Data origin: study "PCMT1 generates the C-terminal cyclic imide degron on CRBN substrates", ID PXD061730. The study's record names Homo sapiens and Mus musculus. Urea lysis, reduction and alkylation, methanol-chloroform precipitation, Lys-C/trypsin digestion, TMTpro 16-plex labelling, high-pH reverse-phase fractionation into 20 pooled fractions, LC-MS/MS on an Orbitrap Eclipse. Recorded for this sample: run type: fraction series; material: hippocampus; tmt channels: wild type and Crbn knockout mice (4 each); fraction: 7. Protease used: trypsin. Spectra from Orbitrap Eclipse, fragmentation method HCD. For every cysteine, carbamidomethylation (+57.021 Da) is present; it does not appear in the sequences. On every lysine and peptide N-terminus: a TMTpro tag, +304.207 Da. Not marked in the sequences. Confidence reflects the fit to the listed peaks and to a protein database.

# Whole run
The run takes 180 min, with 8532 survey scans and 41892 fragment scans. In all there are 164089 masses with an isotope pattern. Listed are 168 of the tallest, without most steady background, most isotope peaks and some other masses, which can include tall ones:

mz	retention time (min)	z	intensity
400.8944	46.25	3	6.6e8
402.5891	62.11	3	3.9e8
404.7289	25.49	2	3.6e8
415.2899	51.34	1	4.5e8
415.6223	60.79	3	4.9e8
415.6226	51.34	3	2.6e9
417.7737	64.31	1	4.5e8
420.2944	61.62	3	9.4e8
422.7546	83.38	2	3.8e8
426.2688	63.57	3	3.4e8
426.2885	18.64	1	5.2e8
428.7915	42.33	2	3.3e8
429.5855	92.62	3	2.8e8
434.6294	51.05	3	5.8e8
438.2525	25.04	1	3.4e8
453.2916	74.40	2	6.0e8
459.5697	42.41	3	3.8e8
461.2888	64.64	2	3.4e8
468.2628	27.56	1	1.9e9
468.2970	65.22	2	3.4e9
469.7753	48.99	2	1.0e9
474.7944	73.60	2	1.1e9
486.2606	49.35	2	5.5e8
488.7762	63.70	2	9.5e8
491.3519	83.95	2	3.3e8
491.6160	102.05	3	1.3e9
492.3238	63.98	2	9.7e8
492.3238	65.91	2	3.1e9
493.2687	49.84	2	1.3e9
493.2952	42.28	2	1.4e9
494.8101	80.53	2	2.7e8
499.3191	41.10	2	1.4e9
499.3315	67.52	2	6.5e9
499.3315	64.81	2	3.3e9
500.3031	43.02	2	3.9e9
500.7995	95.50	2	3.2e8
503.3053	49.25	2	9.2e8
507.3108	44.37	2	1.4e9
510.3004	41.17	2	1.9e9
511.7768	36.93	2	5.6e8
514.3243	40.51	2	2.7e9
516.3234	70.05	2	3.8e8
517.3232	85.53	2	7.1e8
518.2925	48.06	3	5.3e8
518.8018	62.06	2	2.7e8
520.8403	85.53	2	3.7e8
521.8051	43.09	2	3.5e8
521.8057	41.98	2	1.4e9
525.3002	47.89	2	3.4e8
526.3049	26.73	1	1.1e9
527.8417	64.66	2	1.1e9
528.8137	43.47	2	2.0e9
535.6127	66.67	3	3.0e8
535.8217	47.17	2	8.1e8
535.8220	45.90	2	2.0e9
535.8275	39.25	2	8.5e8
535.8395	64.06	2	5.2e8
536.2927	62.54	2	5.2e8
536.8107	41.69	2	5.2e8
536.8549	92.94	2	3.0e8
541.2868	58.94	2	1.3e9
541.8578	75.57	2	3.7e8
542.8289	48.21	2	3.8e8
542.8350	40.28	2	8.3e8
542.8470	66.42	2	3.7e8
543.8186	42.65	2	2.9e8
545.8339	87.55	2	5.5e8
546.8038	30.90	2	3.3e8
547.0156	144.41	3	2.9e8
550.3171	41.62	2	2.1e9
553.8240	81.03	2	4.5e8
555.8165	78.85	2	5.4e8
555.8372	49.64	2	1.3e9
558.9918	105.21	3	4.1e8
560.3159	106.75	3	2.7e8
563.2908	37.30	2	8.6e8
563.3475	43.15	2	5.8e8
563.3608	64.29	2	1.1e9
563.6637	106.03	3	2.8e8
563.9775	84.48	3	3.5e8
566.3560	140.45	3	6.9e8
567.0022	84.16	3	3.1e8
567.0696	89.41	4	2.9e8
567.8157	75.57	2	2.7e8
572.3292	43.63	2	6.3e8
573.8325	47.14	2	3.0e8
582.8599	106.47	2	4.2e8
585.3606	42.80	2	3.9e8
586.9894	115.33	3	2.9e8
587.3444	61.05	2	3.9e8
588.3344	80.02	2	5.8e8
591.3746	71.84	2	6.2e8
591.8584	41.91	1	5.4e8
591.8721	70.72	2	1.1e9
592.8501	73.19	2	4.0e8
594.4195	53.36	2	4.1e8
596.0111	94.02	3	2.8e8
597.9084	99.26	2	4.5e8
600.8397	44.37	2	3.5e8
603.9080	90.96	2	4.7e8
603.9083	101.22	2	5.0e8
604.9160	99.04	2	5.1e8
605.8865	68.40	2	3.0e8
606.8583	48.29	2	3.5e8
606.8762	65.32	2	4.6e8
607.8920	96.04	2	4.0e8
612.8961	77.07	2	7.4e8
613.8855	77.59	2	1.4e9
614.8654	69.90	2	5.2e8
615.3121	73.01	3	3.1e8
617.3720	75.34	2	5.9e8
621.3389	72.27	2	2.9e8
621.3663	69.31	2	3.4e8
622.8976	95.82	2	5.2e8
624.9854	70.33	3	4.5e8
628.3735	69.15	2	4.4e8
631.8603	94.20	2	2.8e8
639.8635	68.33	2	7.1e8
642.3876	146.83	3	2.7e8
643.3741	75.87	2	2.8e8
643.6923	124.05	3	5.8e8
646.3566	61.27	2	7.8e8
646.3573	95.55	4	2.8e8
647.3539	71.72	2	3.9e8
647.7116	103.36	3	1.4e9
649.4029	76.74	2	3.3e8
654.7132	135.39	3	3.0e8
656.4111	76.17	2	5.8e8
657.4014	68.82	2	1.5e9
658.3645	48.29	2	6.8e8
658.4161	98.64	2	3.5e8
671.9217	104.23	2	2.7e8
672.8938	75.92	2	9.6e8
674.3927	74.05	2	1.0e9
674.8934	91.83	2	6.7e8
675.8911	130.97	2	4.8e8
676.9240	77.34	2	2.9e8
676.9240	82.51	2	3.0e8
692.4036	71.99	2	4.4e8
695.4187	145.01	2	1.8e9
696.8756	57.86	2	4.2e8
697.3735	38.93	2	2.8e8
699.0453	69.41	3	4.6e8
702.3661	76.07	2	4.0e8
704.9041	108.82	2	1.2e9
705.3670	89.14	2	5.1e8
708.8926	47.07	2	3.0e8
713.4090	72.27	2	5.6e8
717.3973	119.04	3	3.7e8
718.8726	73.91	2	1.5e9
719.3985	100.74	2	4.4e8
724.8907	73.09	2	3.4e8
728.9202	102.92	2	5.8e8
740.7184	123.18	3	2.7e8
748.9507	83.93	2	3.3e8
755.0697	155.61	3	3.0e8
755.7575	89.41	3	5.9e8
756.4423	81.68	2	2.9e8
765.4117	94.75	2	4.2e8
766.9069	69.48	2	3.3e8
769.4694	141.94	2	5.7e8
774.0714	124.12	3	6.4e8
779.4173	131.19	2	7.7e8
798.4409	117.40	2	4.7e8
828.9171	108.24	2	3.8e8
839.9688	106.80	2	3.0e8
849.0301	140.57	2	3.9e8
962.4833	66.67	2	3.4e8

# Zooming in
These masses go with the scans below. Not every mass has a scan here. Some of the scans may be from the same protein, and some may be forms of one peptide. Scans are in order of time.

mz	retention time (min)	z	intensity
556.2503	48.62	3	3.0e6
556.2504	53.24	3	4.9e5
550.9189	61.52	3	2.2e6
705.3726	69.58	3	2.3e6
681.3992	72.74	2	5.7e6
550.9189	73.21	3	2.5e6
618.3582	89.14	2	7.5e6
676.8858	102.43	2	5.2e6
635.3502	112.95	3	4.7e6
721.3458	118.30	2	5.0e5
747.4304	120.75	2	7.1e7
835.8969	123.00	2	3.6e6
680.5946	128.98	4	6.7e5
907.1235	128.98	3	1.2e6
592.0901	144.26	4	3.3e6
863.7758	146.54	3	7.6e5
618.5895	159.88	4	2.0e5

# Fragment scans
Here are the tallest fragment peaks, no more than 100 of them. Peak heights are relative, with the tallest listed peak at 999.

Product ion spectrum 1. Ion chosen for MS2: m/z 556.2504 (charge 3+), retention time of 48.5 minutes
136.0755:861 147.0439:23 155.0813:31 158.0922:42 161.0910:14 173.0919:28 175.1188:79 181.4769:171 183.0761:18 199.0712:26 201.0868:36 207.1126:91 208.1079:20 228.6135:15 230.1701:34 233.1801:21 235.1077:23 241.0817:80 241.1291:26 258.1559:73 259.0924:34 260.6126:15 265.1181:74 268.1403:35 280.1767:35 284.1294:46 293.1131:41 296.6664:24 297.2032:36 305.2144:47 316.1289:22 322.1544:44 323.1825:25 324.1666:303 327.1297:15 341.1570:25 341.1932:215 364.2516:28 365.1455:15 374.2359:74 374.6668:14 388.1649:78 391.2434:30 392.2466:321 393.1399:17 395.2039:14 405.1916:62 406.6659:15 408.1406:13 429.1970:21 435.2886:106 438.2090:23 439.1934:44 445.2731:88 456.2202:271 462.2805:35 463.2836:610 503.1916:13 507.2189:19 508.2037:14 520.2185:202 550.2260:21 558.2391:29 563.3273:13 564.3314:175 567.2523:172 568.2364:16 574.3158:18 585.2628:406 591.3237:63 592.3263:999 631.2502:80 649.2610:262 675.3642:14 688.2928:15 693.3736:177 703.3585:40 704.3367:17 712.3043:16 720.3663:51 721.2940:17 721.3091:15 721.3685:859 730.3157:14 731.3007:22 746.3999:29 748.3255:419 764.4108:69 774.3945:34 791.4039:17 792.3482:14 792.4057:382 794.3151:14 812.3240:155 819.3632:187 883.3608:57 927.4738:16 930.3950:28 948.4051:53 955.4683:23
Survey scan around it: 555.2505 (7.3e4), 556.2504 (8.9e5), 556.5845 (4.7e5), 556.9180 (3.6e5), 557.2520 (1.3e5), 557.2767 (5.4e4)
Likeliest peptide: SAEEAYEEMM(ox)R isolated at M+1, moderate, 80%; SAEEAYEEM(ox)MR isolated at M+1, very weak, 5%
Positional isomers that this scan does not fully resolve.
Ion assignments (best match): 175.12 y1, 322.15 y2, 392.25 b1, 463.28 b2, 592.33 b3, 721.37 b4, 792.41 b5, 955.47 b6, 158.09 y1-NH3, 258.16 y2-CH4SO, 445.27 b2-H2O, 574.32 b3-H2O, 703.36 b4-H2O, 774.39 b5-H2O, 364.25 a1, 435.29 a2, 564.33 a3, 693.37 a4, 764.41 a5, 927.47 a6, 173.09 int(AE-CO), 183.08 int(AE-H2O), 201.09 int(AE), 207.11 int(AY-CO), 235.11 int(AY), 241.08 int(EE-H2O), 259.09 int(EE), 265.12 int(YE-CO), 293.11 int(YE), 136.08 Imm-Y, 305.21 intact tag

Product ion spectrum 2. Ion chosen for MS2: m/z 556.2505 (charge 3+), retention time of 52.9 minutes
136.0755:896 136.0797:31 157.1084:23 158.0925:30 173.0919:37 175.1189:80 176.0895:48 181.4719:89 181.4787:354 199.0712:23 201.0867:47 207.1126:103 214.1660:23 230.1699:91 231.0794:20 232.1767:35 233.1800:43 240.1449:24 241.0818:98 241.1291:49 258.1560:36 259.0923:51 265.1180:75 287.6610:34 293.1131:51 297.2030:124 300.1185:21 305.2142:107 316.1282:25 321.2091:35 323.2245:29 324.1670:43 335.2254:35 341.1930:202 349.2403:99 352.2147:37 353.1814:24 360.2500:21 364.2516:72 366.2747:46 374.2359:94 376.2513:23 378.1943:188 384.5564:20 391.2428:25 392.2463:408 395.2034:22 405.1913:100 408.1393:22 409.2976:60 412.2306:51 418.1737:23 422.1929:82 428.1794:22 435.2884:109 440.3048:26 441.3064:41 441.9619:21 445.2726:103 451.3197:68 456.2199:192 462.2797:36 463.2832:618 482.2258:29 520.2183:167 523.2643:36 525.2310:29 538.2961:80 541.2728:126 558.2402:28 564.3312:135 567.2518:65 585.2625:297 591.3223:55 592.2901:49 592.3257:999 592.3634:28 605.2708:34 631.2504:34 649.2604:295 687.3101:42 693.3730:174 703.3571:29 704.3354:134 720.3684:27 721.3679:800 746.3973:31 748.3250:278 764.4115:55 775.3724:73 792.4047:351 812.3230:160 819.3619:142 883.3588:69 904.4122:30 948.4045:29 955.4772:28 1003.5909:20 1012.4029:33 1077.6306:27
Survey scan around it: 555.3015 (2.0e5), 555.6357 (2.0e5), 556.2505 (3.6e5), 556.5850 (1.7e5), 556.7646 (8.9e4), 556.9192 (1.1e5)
Likeliest peptide: SAEEAYEEM(ox)MR isolated at M+1, weak, 55%; SAEEAYEEMM(ox)R isolated at M+1, weak, 40%
Positional isomers that this scan does not fully resolve.
Ion assignments (best match): 175.12 y1, 392.25 b1, 463.28 b2, 592.33 b3, 721.37 b4, 792.40 b5, 955.48 b6, 157.11 y1-H2O, 158.09 y1-NH3, 445.27 b2-H2O, 703.36 b4-H2O, 364.25 a1, 435.29 a2, 564.33 a3, 693.37 a4, 764.41 a5, 173.09 int(AE-CO), 201.09 int(AE), 241.08 int(EE-H2O), 259.09 int(EE), 265.12 int(YE-CO), 293.11 int(YE), 136.08 Imm-Y, 305.21 intact tag

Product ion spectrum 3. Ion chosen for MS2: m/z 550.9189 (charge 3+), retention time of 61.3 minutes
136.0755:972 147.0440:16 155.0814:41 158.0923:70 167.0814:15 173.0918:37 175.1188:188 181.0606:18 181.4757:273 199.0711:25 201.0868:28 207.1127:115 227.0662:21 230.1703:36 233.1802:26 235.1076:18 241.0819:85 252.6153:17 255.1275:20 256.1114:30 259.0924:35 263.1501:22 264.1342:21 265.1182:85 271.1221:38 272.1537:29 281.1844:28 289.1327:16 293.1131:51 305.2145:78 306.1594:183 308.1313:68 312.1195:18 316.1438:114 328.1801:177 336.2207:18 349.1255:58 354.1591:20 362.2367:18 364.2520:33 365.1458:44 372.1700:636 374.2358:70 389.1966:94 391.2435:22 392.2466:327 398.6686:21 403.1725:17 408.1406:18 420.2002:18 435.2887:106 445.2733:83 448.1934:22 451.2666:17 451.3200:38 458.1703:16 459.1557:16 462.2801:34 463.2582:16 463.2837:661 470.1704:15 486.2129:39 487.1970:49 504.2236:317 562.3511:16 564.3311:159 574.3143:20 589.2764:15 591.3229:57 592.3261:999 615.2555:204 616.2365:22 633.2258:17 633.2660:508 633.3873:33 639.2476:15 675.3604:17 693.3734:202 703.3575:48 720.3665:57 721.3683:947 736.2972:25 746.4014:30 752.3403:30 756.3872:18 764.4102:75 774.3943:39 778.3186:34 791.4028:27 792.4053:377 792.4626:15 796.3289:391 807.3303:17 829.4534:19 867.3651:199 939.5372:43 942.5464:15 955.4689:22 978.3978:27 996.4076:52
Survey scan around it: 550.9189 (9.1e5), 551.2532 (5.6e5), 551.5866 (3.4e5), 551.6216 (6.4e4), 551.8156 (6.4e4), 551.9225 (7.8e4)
Likeliest peptide: SAEEAYEEMMR isolated at M+1, very strong, 99%
Ion assignments: 175.12 y1, 306.16 y2, 392.25 b1, 463.28 b2, 592.33 b3, 721.37 b4, 792.41 b5, 955.47 b6, 158.09 y1-NH3, 289.13 y2-NH3, 445.27 b2-H2O, 574.31 b3-H2O, 703.36 b4-H2O, 774.39 b5-H2O, 364.25 a1, 435.29 a2, 564.33 a3, 693.37 a4, 764.41 a5, 173.09 int(AE-CO), 201.09 int(AE), 207.11 int(AY-CO), 235.11 int(AY), 241.08 int(EE-H2O), 259.09 int(EE), 265.12 int(YE-CO), 293.11 int(YE), 136.08 Imm-Y, 305.21 intact tag

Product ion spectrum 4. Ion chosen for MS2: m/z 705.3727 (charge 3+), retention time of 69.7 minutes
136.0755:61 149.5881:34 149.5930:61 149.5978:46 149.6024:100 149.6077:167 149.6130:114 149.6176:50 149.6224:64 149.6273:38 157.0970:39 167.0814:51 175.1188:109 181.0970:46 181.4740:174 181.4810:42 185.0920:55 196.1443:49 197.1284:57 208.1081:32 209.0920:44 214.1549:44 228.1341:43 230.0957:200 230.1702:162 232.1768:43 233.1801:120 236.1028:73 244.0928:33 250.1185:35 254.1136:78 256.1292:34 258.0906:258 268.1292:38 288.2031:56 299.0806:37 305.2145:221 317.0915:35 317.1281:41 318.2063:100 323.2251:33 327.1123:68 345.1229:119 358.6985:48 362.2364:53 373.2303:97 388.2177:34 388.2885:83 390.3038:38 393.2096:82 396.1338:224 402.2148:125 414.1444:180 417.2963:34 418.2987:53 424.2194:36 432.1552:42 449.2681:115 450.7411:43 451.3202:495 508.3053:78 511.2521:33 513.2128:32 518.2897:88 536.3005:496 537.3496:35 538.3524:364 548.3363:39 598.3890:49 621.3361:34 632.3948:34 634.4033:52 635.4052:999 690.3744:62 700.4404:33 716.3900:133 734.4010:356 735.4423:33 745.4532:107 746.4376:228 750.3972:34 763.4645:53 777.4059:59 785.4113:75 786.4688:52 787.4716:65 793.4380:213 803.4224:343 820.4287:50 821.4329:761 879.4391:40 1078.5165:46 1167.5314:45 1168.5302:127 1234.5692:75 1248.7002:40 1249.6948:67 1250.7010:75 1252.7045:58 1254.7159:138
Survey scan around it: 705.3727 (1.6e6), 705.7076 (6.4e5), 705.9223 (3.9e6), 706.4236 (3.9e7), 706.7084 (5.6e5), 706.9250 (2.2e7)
Likeliest peptide: GSSPTSPCSSVQPSK, very strong, 99%
Ion assignments: 451.32 y1, 538.35 y2, 635.41 y3, 318.21 y3 2+, 763.46 y4, 362.24 b1, 449.27 b2, 536.30 b3, 734.40 b5, 821.43 b6, 1078.52 b8, 745.45 y4-H2O, 746.44 y4-NH3, 373.23 y4-H2O 2+, 518.29 b3-H2O, 716.39 b5-H2O, 803.42 b6-H2O, 1234.57 b10-H2O, 508.31 a3, 793.44 a6, 157.10 int(SP-CO), 167.08 int(SP-H2O), 185.09 int(SP), 228.13 int(VQ), 230.10 int(PC-CO), 258.09 int(PC), 327.11 int(SPC-H2O), 345.12 int(SPC), 432.16 int(SPCS), 305.21 intact tag

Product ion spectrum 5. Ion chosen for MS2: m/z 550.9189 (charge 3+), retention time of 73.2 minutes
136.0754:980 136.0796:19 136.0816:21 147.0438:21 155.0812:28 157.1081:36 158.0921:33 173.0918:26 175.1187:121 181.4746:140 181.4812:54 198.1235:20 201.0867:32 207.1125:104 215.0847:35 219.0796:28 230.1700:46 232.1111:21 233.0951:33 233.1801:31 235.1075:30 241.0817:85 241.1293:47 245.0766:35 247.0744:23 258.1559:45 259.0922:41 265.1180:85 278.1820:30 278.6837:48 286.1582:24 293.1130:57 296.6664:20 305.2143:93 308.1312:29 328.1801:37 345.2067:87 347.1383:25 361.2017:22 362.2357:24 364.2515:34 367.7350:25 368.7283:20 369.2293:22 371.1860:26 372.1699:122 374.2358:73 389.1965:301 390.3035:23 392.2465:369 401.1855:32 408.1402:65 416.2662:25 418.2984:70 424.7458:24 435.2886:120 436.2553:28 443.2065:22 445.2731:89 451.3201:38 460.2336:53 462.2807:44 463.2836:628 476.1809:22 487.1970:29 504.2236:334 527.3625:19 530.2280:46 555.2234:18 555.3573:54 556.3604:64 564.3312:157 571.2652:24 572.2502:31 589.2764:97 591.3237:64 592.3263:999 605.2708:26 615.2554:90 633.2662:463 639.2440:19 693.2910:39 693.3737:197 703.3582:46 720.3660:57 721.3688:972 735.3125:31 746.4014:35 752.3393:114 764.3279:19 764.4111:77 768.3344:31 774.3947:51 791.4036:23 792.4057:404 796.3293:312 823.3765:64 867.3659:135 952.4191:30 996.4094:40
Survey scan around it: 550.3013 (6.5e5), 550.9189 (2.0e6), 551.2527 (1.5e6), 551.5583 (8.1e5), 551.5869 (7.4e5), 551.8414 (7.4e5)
Likeliest peptide: SAEEAYEEMMR isolated at M+1, strong, 85%; something unlisted, very weak, 15%
Ion assignments: 175.12 y1, 392.25 b1, 463.28 b2, 592.33 b3, 721.37 b4, 792.41 b5, 157.11 y1-H2O, 158.09 y1-NH3, 445.27 b2-H2O, 703.36 b4-H2O, 774.39 b5-H2O, 364.25 a1, 435.29 a2, 564.33 a3, 693.37 a4, 764.41 a5, 173.09 int(AE-CO), 201.09 int(AE), 207.11 int(AY-CO), 235.11 int(AY), 241.08 int(EE-H2O), 259.09 int(EE), 265.12 int(YE-CO), 293.11 int(YE), 136.08 Imm-Y, 305.21 intact tag

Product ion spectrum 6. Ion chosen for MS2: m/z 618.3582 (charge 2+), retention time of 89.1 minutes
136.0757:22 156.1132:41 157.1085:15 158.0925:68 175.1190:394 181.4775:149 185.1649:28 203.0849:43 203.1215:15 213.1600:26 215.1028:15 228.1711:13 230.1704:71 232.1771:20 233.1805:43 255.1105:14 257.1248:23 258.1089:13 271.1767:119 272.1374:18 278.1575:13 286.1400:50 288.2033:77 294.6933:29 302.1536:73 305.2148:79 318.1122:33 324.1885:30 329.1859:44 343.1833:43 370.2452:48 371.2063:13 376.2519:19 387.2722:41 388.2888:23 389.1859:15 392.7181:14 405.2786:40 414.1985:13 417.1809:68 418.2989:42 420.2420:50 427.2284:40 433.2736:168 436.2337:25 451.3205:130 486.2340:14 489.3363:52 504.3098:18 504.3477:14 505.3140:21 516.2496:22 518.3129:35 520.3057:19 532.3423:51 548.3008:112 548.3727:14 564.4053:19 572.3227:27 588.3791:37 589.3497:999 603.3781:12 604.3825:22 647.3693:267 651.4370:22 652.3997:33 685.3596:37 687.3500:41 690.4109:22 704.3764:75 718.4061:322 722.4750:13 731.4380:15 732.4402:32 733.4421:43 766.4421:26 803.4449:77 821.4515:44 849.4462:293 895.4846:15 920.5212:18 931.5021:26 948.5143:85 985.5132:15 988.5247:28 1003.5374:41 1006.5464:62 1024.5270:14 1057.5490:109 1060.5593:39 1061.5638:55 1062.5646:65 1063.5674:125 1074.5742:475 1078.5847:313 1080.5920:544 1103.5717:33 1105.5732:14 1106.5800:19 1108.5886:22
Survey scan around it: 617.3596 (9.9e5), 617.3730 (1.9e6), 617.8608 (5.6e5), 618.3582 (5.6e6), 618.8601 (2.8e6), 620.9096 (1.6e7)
Likeliest peptide: QVDAMVLR, very strong, 99%
Ion assignments: 175.12 y1, 288.20 y2, 387.27 y3, 518.31 y4, 589.35 y5, 704.38 y6, 803.44 y7, 433.27 b1, 532.34 b2, 647.37 b3, 718.41 b4, 849.45 b5, 948.51 b6, 157.11 y1-H2O, 158.09 y1-NH3, 271.18 y2-NH3, 370.25 y3-NH3, 572.32 y5-NH3, 687.35 y6-NH3, 405.28 a1, 504.35 a2, 690.41 a4, 821.45 a5, 920.52 a6, 185.16 int(VL-CO), 203.08 int(AM), 213.16 int(VL), 215.10 int(VD), 286.14 int(VDA), 302.15 int(AMV), 318.11 int(DAM), 417.18 int(VDAM), 305.21 intact tag
Another precursor seems to contribute: LAYNEEQIHK (3+), giving 451.32 y1, 489.34 b2, 588.38 y2, 652.40 b3, 766.44 b4, 895.48 b5, 1024.53 b6

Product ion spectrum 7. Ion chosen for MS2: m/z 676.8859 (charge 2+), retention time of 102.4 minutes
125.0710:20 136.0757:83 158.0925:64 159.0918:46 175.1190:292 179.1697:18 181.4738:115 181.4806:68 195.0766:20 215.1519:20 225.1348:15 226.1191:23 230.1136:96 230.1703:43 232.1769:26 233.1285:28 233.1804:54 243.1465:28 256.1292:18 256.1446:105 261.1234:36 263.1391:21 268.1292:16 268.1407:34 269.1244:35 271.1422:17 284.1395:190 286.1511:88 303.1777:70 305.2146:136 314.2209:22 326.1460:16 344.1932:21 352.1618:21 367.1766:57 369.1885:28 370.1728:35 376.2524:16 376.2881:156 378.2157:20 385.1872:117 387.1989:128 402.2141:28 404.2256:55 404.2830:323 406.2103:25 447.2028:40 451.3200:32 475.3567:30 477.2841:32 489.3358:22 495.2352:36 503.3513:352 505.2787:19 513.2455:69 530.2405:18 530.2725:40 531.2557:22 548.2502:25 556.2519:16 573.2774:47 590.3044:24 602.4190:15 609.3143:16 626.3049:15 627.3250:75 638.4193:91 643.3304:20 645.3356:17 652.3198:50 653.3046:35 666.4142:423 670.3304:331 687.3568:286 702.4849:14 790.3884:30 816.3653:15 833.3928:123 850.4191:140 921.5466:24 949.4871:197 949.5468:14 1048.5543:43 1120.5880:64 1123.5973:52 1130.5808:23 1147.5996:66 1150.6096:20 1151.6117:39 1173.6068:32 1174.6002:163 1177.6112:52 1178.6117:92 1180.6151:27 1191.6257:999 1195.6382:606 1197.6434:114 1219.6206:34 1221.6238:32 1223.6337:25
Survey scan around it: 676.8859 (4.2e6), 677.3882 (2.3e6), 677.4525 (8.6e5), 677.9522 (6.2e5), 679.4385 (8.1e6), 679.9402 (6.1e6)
Likeliest peptide: VVYPWTQR, very strong, 99%
Ion assignments: 175.12 y1, 303.18 y2, 404.23 y3, 590.30 y4, 687.36 y5, 850.42 y6, 949.49 y7, 404.28 b1, 503.35 b2, 666.41 b3, 949.55 b5, 158.09 y1-NH3, 286.15 y2-NH3, 387.20 y3-NH3, 573.28 y4-NH3, 670.33 y5-NH3, 833.39 y6-NH3, 376.29 a1, 475.36 a2, 638.42 a3, 921.55 a5, 230.11 int(TQ), 233.13 int(YP-CO), 256.14 int(PW-CO), 261.12 int(YP), 263.14 int(VY), 284.14 int(PW), 367.18 int(PWT-H2O), 385.19 int(PWT), 447.20 int(YPW), 513.25 int(PWTQ), 548.25 int(YPWT), 136.08 Imm-Y, 159.09 Imm-W, 305.21 intact tag

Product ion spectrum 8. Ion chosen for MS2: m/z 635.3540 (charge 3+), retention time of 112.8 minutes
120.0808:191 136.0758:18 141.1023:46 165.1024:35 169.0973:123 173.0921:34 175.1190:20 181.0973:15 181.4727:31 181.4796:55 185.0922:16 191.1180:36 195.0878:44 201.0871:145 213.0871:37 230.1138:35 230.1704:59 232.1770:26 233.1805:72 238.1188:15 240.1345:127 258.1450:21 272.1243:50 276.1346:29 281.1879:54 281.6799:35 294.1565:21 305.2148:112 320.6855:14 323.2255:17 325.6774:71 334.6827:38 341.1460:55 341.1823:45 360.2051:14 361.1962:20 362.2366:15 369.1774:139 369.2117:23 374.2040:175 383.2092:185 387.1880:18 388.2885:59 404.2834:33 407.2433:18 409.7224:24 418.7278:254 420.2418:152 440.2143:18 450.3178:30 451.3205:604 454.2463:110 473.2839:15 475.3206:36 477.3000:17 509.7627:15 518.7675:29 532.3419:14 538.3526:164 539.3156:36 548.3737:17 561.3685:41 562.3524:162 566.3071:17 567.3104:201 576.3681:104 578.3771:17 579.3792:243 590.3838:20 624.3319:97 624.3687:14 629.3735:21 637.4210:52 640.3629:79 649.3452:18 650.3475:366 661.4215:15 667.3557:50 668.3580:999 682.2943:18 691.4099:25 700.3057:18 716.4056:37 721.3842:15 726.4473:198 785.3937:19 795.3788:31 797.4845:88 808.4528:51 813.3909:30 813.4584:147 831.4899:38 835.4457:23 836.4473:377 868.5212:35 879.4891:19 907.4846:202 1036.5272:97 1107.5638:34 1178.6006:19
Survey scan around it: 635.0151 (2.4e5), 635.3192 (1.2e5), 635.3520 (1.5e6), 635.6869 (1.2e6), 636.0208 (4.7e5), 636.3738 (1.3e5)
Likeliest peptide: DFTPAAQ(deam)AAFQK, very strong, 99%
Ion assignments: 451.32 y1, 579.38 y2, 726.45 y3, 797.48 y4, 868.52 y5, 420.24 b1, 567.31 b2, 668.36 b3, 836.45 b5, 907.48 b6, 1036.53 b7, 1107.56 b8, 1178.60 b9, 561.37 y2-H2O, 562.35 y2-NH3, 281.68 y2-NH3 2+, 650.35 b3-H2O, 539.32 a2, 640.36 a3, 808.45 a5, 879.49 a6, 141.10 int(PA-CO), 169.10 int(PA), 173.09 int(AQ(deam)-CO), 201.09 int(AQ(deam)), 240.13 int(PAA), 272.12 int(AAQ(deam)), 276.13 int(FQ), 341.18 int(TPAA), 369.18 int(PAAQ(deam)), 440.21 int(PAAQ(deam)A), 120.08 Imm-F, 305.21 intact tag

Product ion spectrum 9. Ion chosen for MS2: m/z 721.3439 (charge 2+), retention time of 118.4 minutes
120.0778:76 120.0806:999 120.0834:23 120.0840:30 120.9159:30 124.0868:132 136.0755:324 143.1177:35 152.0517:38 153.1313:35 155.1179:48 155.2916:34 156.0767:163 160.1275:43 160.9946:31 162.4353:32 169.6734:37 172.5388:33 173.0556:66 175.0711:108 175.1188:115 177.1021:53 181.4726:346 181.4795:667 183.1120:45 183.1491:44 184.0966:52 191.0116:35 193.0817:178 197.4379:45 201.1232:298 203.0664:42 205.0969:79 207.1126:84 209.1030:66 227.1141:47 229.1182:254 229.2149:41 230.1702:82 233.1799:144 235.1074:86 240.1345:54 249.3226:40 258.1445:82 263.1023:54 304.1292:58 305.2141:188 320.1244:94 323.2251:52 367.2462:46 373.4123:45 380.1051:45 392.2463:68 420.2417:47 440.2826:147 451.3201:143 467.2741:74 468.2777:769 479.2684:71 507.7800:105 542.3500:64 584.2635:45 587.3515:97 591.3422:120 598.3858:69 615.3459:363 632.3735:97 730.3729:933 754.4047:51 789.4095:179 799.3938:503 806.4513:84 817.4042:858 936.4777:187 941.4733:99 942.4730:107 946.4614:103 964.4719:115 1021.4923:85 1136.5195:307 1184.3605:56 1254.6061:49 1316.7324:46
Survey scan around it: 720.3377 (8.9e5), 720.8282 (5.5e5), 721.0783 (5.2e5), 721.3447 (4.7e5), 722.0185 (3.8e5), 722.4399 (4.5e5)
Likeliest peptide: YFDSFGDLSS, very strong, 99%
Ion assignments: 193.08 y2, 468.28 b1, 615.35 b2, 730.37 b3, 817.40 b4, 964.47 b5, 1021.49 b6, 1136.52 b7, 175.07 y2-H2O, 799.39 b4-H2O, 946.46 b5-H2O, 440.28 a1, 587.35 a2, 789.41 a4, 936.48 a5, 173.06 int(GD), 177.10 int(FG-CO), 183.11 int(LS-H2O), 201.12 int(LS), 203.07 int(DS), 205.10 int(FG), 207.11 int(SF-CO), 229.12 int(DL), 235.11 int(SF), 263.10 int(FD), 320.12 int(FGD), 120.08 Imm-F, 136.08 Imm-Y, 305.21 intact tag

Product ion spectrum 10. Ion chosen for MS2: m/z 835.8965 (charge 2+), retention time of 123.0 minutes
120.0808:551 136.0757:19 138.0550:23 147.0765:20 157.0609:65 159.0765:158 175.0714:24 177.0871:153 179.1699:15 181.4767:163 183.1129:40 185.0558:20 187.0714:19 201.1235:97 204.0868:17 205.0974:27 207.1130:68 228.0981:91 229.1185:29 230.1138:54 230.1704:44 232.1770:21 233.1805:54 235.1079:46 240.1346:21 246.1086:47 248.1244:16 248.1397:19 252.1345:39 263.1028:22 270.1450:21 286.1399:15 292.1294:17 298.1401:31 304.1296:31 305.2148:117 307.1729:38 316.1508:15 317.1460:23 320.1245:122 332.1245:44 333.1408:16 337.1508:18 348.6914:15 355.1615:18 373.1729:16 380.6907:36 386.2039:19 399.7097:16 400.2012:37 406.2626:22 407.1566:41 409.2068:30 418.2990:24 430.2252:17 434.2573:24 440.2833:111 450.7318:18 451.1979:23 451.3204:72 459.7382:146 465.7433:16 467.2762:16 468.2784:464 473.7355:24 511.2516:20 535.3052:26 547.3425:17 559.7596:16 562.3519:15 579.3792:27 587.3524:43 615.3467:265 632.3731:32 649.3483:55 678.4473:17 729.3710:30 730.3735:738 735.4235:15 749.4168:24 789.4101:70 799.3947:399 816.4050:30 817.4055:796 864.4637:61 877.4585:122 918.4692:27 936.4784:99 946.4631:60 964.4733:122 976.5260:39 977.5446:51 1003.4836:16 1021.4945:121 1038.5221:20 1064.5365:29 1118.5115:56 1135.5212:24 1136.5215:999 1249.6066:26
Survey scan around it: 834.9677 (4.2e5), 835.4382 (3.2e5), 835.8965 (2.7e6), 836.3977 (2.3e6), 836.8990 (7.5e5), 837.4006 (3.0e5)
Against scan 9, the neutral mass is about 229.11 Da heavier. Shared peaks include scan 9's b1, b2, b3, b4, b5, b6 and b7.
Likeliest peptide: YFDSFGDLSSASA, very strong, 99%
Ion assignments: 177.09 y2, 248.12 y3, 468.28 b1, 615.35 b2, 730.37 b3, 817.41 b4, 964.47 b5, 1021.49 b6, 1136.52 b7, 1249.61 b8, 159.08 y2-H2O, 230.11 y3-H2O, 317.15 y4-H2O, 799.39 b4-H2O, 946.46 b5-H2O, 1003.48 b6-H2O, 1118.51 b7-H2O, 440.28 a1, 587.35 a2, 789.41 a4, 936.48 a5, 147.08 int(SS-CO), 157.06 int(SS-H2O), 175.07 int(SS), 183.11 int(LS-H2O), 201.12 int(LS), 205.10 int(FG), 207.11 int(SF-CO), 228.10 int(SSA-H2O), 229.12 int(DL), 235.11 int(SF), 246.11 int(SSA), 263.10 int(FD), 286.14 int(GDL), 292.13 int(SFG), 298.14 int(DLS-H2O), 316.15 int(DLS), 320.12 int(FGD), 333.14 int(SSAS), 373.17 int(GDLS), 407.16 int(DSFG), 120.08 Imm-F, 136.08 Imm-Y, 305.21 intact tag

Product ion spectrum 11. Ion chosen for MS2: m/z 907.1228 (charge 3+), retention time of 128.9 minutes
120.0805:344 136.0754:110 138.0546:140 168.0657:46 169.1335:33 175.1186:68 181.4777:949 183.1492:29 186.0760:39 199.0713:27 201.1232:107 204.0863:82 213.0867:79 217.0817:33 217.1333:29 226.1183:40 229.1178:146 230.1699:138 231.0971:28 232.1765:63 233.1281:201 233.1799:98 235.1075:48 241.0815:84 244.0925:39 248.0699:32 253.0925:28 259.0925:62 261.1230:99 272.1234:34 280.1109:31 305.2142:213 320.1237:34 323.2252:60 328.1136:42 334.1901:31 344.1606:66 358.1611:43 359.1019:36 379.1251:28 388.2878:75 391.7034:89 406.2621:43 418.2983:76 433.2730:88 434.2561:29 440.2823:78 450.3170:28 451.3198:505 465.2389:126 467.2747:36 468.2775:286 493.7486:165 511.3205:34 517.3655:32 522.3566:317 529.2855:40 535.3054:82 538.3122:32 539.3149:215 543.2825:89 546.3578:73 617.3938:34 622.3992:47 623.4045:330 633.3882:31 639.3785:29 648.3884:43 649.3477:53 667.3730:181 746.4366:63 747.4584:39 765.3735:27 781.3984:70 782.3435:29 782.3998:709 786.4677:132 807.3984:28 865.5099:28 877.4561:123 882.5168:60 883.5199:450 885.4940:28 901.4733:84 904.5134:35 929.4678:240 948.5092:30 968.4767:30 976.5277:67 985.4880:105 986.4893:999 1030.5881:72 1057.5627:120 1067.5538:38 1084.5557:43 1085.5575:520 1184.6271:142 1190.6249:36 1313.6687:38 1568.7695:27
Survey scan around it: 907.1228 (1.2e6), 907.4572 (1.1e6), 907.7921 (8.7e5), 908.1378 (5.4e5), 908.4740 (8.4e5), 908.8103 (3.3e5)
Likeliest peptide: YAQDFGVVEESCFPYTAK, very strong, 99%
Ion assignments: 451.32 y1, 522.36 y2, 623.40 y3, 786.47 y4, 883.52 y5, 1030.59 y6, 1190.62 y7, 468.28 b1, 539.31 b2, 667.37 b3, 782.40 b4, 929.47 b5, 986.49 b6, 1085.56 b7, 1184.63 b8, 1313.67 b9, 865.51 y5-H2O, 765.37 b4-NH3, 968.48 b6-H2O, 1067.55 b7-H2O, 440.28 a1, 511.32 a2, 639.38 a3, 901.47 a5, 1057.56 a7, 199.07 int(ES-H2O), 201.12 int(VE-CO), 217.08 int(ES), 229.12 int(VE), 231.10 int(EE-CO), 233.13 int(PY-CO), 241.08 int(EE-H2O), 244.09 int(QD), 248.07 int(SC), 259.09 int(EE), 261.12 int(PY), 320.12 int(DFG), 358.16 int(VEE), 120.08 Imm-F, 136.08 Imm-Y, 305.21 intact tag

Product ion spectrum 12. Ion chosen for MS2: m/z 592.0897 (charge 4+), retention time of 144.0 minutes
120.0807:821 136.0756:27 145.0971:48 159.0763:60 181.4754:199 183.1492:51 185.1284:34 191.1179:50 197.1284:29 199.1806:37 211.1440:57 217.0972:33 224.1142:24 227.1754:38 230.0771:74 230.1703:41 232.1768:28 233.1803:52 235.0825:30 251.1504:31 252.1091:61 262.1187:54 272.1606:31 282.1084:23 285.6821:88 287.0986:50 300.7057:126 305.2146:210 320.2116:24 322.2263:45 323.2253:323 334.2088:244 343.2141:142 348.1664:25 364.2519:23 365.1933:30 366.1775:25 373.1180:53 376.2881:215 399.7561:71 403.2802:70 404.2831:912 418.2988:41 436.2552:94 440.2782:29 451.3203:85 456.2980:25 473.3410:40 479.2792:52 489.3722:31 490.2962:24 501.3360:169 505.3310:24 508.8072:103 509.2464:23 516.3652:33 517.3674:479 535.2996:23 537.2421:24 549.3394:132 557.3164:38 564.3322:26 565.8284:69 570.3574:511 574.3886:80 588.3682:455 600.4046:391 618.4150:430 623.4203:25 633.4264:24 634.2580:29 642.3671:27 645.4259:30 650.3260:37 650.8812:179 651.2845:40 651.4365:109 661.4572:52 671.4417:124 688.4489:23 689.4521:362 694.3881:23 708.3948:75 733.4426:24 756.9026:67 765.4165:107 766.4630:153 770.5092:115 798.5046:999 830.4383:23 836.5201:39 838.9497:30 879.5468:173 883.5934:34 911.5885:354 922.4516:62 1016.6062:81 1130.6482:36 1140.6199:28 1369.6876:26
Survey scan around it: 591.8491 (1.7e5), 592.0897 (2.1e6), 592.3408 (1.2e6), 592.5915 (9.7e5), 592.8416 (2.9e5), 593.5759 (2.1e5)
Likeliest peptide: VITAFNDGLNHLDSLK, very strong, 99%
Ion assignments: 451.32 y1, 651.44 y3, 766.46 y4, 879.55 y5, 440.28 y5 2+, 1016.61 y6, 508.81 y6 2+, 1130.65 y7, 565.83 y7 2+, 650.88 y9 2+, 708.39 y10 2+, 765.42 y11 2+, 838.95 y12 2+, 404.28 b1, 517.37 b2, 618.42 b3, 689.45 b4, 836.52 b5, 633.43 y3-H2O, 557.32 y7-NH3 2+, 642.37 y9-NH3 2+, 756.90 y11-NH3 2+, 830.44 y12-NH3 2+, 600.40 b3-H2O, 671.44 b4-H2O, 376.29 a1, 489.37 a2, 661.46 a4, 224.11 int(NH-CO), 230.08 int(ND), 251.15 int(HL), 252.11 int(NH), 262.12 int(FN), 287.10 int(NDG), 365.19 int(LNH), 366.18 int(HLD), 120.08 Imm-F, 305.21 intact tag

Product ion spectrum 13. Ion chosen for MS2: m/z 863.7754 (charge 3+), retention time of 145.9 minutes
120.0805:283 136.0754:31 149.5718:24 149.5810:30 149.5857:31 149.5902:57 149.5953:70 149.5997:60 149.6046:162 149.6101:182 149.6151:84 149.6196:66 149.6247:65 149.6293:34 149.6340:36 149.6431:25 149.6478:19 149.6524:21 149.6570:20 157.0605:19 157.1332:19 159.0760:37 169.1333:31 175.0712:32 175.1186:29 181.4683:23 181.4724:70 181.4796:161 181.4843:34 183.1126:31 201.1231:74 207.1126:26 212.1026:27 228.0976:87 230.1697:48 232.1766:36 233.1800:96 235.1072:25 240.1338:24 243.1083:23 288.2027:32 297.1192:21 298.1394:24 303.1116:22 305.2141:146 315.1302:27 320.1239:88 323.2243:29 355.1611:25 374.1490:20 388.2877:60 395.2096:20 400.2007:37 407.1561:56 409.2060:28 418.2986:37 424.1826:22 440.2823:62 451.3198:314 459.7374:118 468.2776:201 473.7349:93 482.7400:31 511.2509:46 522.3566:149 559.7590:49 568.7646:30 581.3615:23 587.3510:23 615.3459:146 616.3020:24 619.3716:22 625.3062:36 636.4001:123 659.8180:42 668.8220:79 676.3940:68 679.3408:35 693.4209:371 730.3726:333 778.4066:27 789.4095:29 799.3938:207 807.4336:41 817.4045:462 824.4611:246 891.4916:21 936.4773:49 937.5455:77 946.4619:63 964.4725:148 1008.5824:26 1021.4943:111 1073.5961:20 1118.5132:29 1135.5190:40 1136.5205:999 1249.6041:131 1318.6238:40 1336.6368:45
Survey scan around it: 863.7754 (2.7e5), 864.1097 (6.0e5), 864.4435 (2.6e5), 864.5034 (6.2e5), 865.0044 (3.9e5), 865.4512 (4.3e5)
Relative to scan 10, this peptide measures about 918.53 Da heavier. Shared peaks include that scan's b1, b2, b3, b4, b5, b6, b7 and b8.
Likeliest peptide: YFDSFGDLSSASAIMGNAK, very strong, 99%
Ion assignments: 451.32 y1, 522.36 y2, 636.40 y3, 693.42 y4, 824.46 y5, 937.55 y6, 1008.58 y7, 468.28 b1, 615.35 b2, 730.37 b3, 817.40 b4, 964.47 b5, 1021.49 b6, 1136.52 b7, 1249.60 b8, 1336.64 b9, 619.37 y3-NH3, 676.39 y4-NH3, 807.43 y5-NH3, 799.39 b4-H2O, 946.46 b5-H2O, 1118.51 b7-H2O, 1318.62 b9-H2O, 440.28 a1, 587.35 a2, 789.41 a4, 936.48 a5, 157.06 int(SS-H2O), 159.08 int(SA), 175.07 int(SS), 183.11 int(LS-H2O), 201.12 int(LS), 207.11 int(SF-CO), 235.11 int(SF), 243.11 int(GNA), 303.11 int(MGN), 320.12 int(FGD), 374.15 int(MGNA), 407.16 int(DSFG), 120.08 Imm-F, 136.08 Imm-Y, 305.21 intact tag

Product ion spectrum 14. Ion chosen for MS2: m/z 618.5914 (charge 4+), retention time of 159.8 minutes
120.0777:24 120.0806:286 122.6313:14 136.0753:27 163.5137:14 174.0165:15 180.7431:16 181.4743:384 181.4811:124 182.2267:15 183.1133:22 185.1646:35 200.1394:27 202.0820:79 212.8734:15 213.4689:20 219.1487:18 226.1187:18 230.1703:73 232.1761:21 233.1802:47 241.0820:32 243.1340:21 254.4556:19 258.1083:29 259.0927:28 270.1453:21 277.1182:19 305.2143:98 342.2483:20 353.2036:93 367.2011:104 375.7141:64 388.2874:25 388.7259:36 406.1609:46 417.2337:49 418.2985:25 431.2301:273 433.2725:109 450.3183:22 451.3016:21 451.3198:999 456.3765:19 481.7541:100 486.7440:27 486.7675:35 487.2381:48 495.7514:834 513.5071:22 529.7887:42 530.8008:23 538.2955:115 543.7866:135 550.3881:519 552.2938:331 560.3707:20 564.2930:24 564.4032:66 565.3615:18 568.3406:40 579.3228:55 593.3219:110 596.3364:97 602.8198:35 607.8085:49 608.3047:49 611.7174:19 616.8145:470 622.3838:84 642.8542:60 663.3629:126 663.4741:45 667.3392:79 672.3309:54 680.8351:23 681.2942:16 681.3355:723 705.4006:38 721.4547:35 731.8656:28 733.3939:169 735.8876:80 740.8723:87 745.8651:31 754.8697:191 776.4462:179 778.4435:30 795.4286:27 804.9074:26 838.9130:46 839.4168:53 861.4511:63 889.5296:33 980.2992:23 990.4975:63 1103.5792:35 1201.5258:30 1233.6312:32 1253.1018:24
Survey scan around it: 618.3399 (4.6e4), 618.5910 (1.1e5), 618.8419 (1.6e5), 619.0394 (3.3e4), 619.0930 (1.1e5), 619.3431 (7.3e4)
Likeliest peptide: QYHQEIEEFVSNLVK, very strong, 99%
Ion assignments: 451.32 y1, 550.39 y2, 663.47 y3, 433.27 b1, 596.34 b2, 733.39 b3, 367.20 b3 2+, 861.45 b4, 431.23 b4 2+, 990.50 b5, 495.75 b5 2+, 1103.58 b6, 552.29 b6 2+, 616.81 b7 2+, 681.34 b8 2+, 754.87 b9 2+, 486.74 b5-H2O 2+, 487.24 b5-NH3 2+, 607.81 b7-H2O 2+, 608.30 b7-NH3 2+, 672.33 b8-H2O 2+, 745.87 b9-H2O 2+, 838.91 b11-H2O 2+, 568.34 a2, 705.40 a3, 202.08 int(SN), 241.08 int(EE-H2O), 243.13 int(EI), 258.11 int(QE), 259.09 int(EE), 277.12 int(EF), 406.16 int(EEF), 120.08 Imm-F, 136.08 Imm-Y, 305.21 intact tag, 839.42 b11-H2O 2+ iso1

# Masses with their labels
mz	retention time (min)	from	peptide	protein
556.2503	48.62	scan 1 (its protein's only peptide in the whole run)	SAEEAYEEMM(ox)R isolated at M+1 (site uncertain)	BSN (rests on one peptide)
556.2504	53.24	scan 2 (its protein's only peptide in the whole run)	SAEEAYEEM(ox)MR isolated at M+1 (site uncertain)	BSN (rests on one peptide)
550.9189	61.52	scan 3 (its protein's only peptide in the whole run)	SAEEAYEEMMR isolated at M+1	BSN (rests on one peptide)
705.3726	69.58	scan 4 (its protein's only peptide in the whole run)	GSSPTSPCSSVQPSK	Stau2 (rests on one peptide)
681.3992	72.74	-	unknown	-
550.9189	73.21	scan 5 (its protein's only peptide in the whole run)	SAEEAYEEMMR isolated at M+1	BSN (rests on one peptide)
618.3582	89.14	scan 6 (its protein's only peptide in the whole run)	QVDAMVLR	Pnma8b (rests on one peptide)
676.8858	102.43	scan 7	VVYPWTQR	Hbb-b1 (or a close relative)
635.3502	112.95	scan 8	DFTPAAQ(deam)AAFQK	Hbb-b1 (or a close relative)
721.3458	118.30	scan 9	YFDSFGDLSS	Hbb-b1 (or a close relative)
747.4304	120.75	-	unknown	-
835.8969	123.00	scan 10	YFDSFGDLSSASA	Hbb-b1 (or a close relative)
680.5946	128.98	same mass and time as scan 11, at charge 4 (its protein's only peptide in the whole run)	YAQDFGVVEESCFPYTAK	Ctsc (rests on one peptide)
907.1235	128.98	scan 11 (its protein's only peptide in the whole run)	YAQDFGVVEESCFPYTAK	Ctsc (rests on one peptide)
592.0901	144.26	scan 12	VITAFNDGLNHLDSLK	Hbb-b1 (or a close relative)
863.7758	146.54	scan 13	YFDSFGDLSSASAIMGNAK	Hbb-b1 (or a close relative)
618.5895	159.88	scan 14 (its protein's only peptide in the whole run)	QYHQEIEEFVSNLVK	Zcchc8 (rests on one peptide)

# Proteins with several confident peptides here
- Scans 7, 8, 9, 10, 12 and 13: 6 peptides of Hemoglobin subunit beta-1 (Hbb-b1, P02088). These scans cover residues 34-60, 68-83 and 122-133 of its 147 residues. 4 of the peptides could also come from a close relative.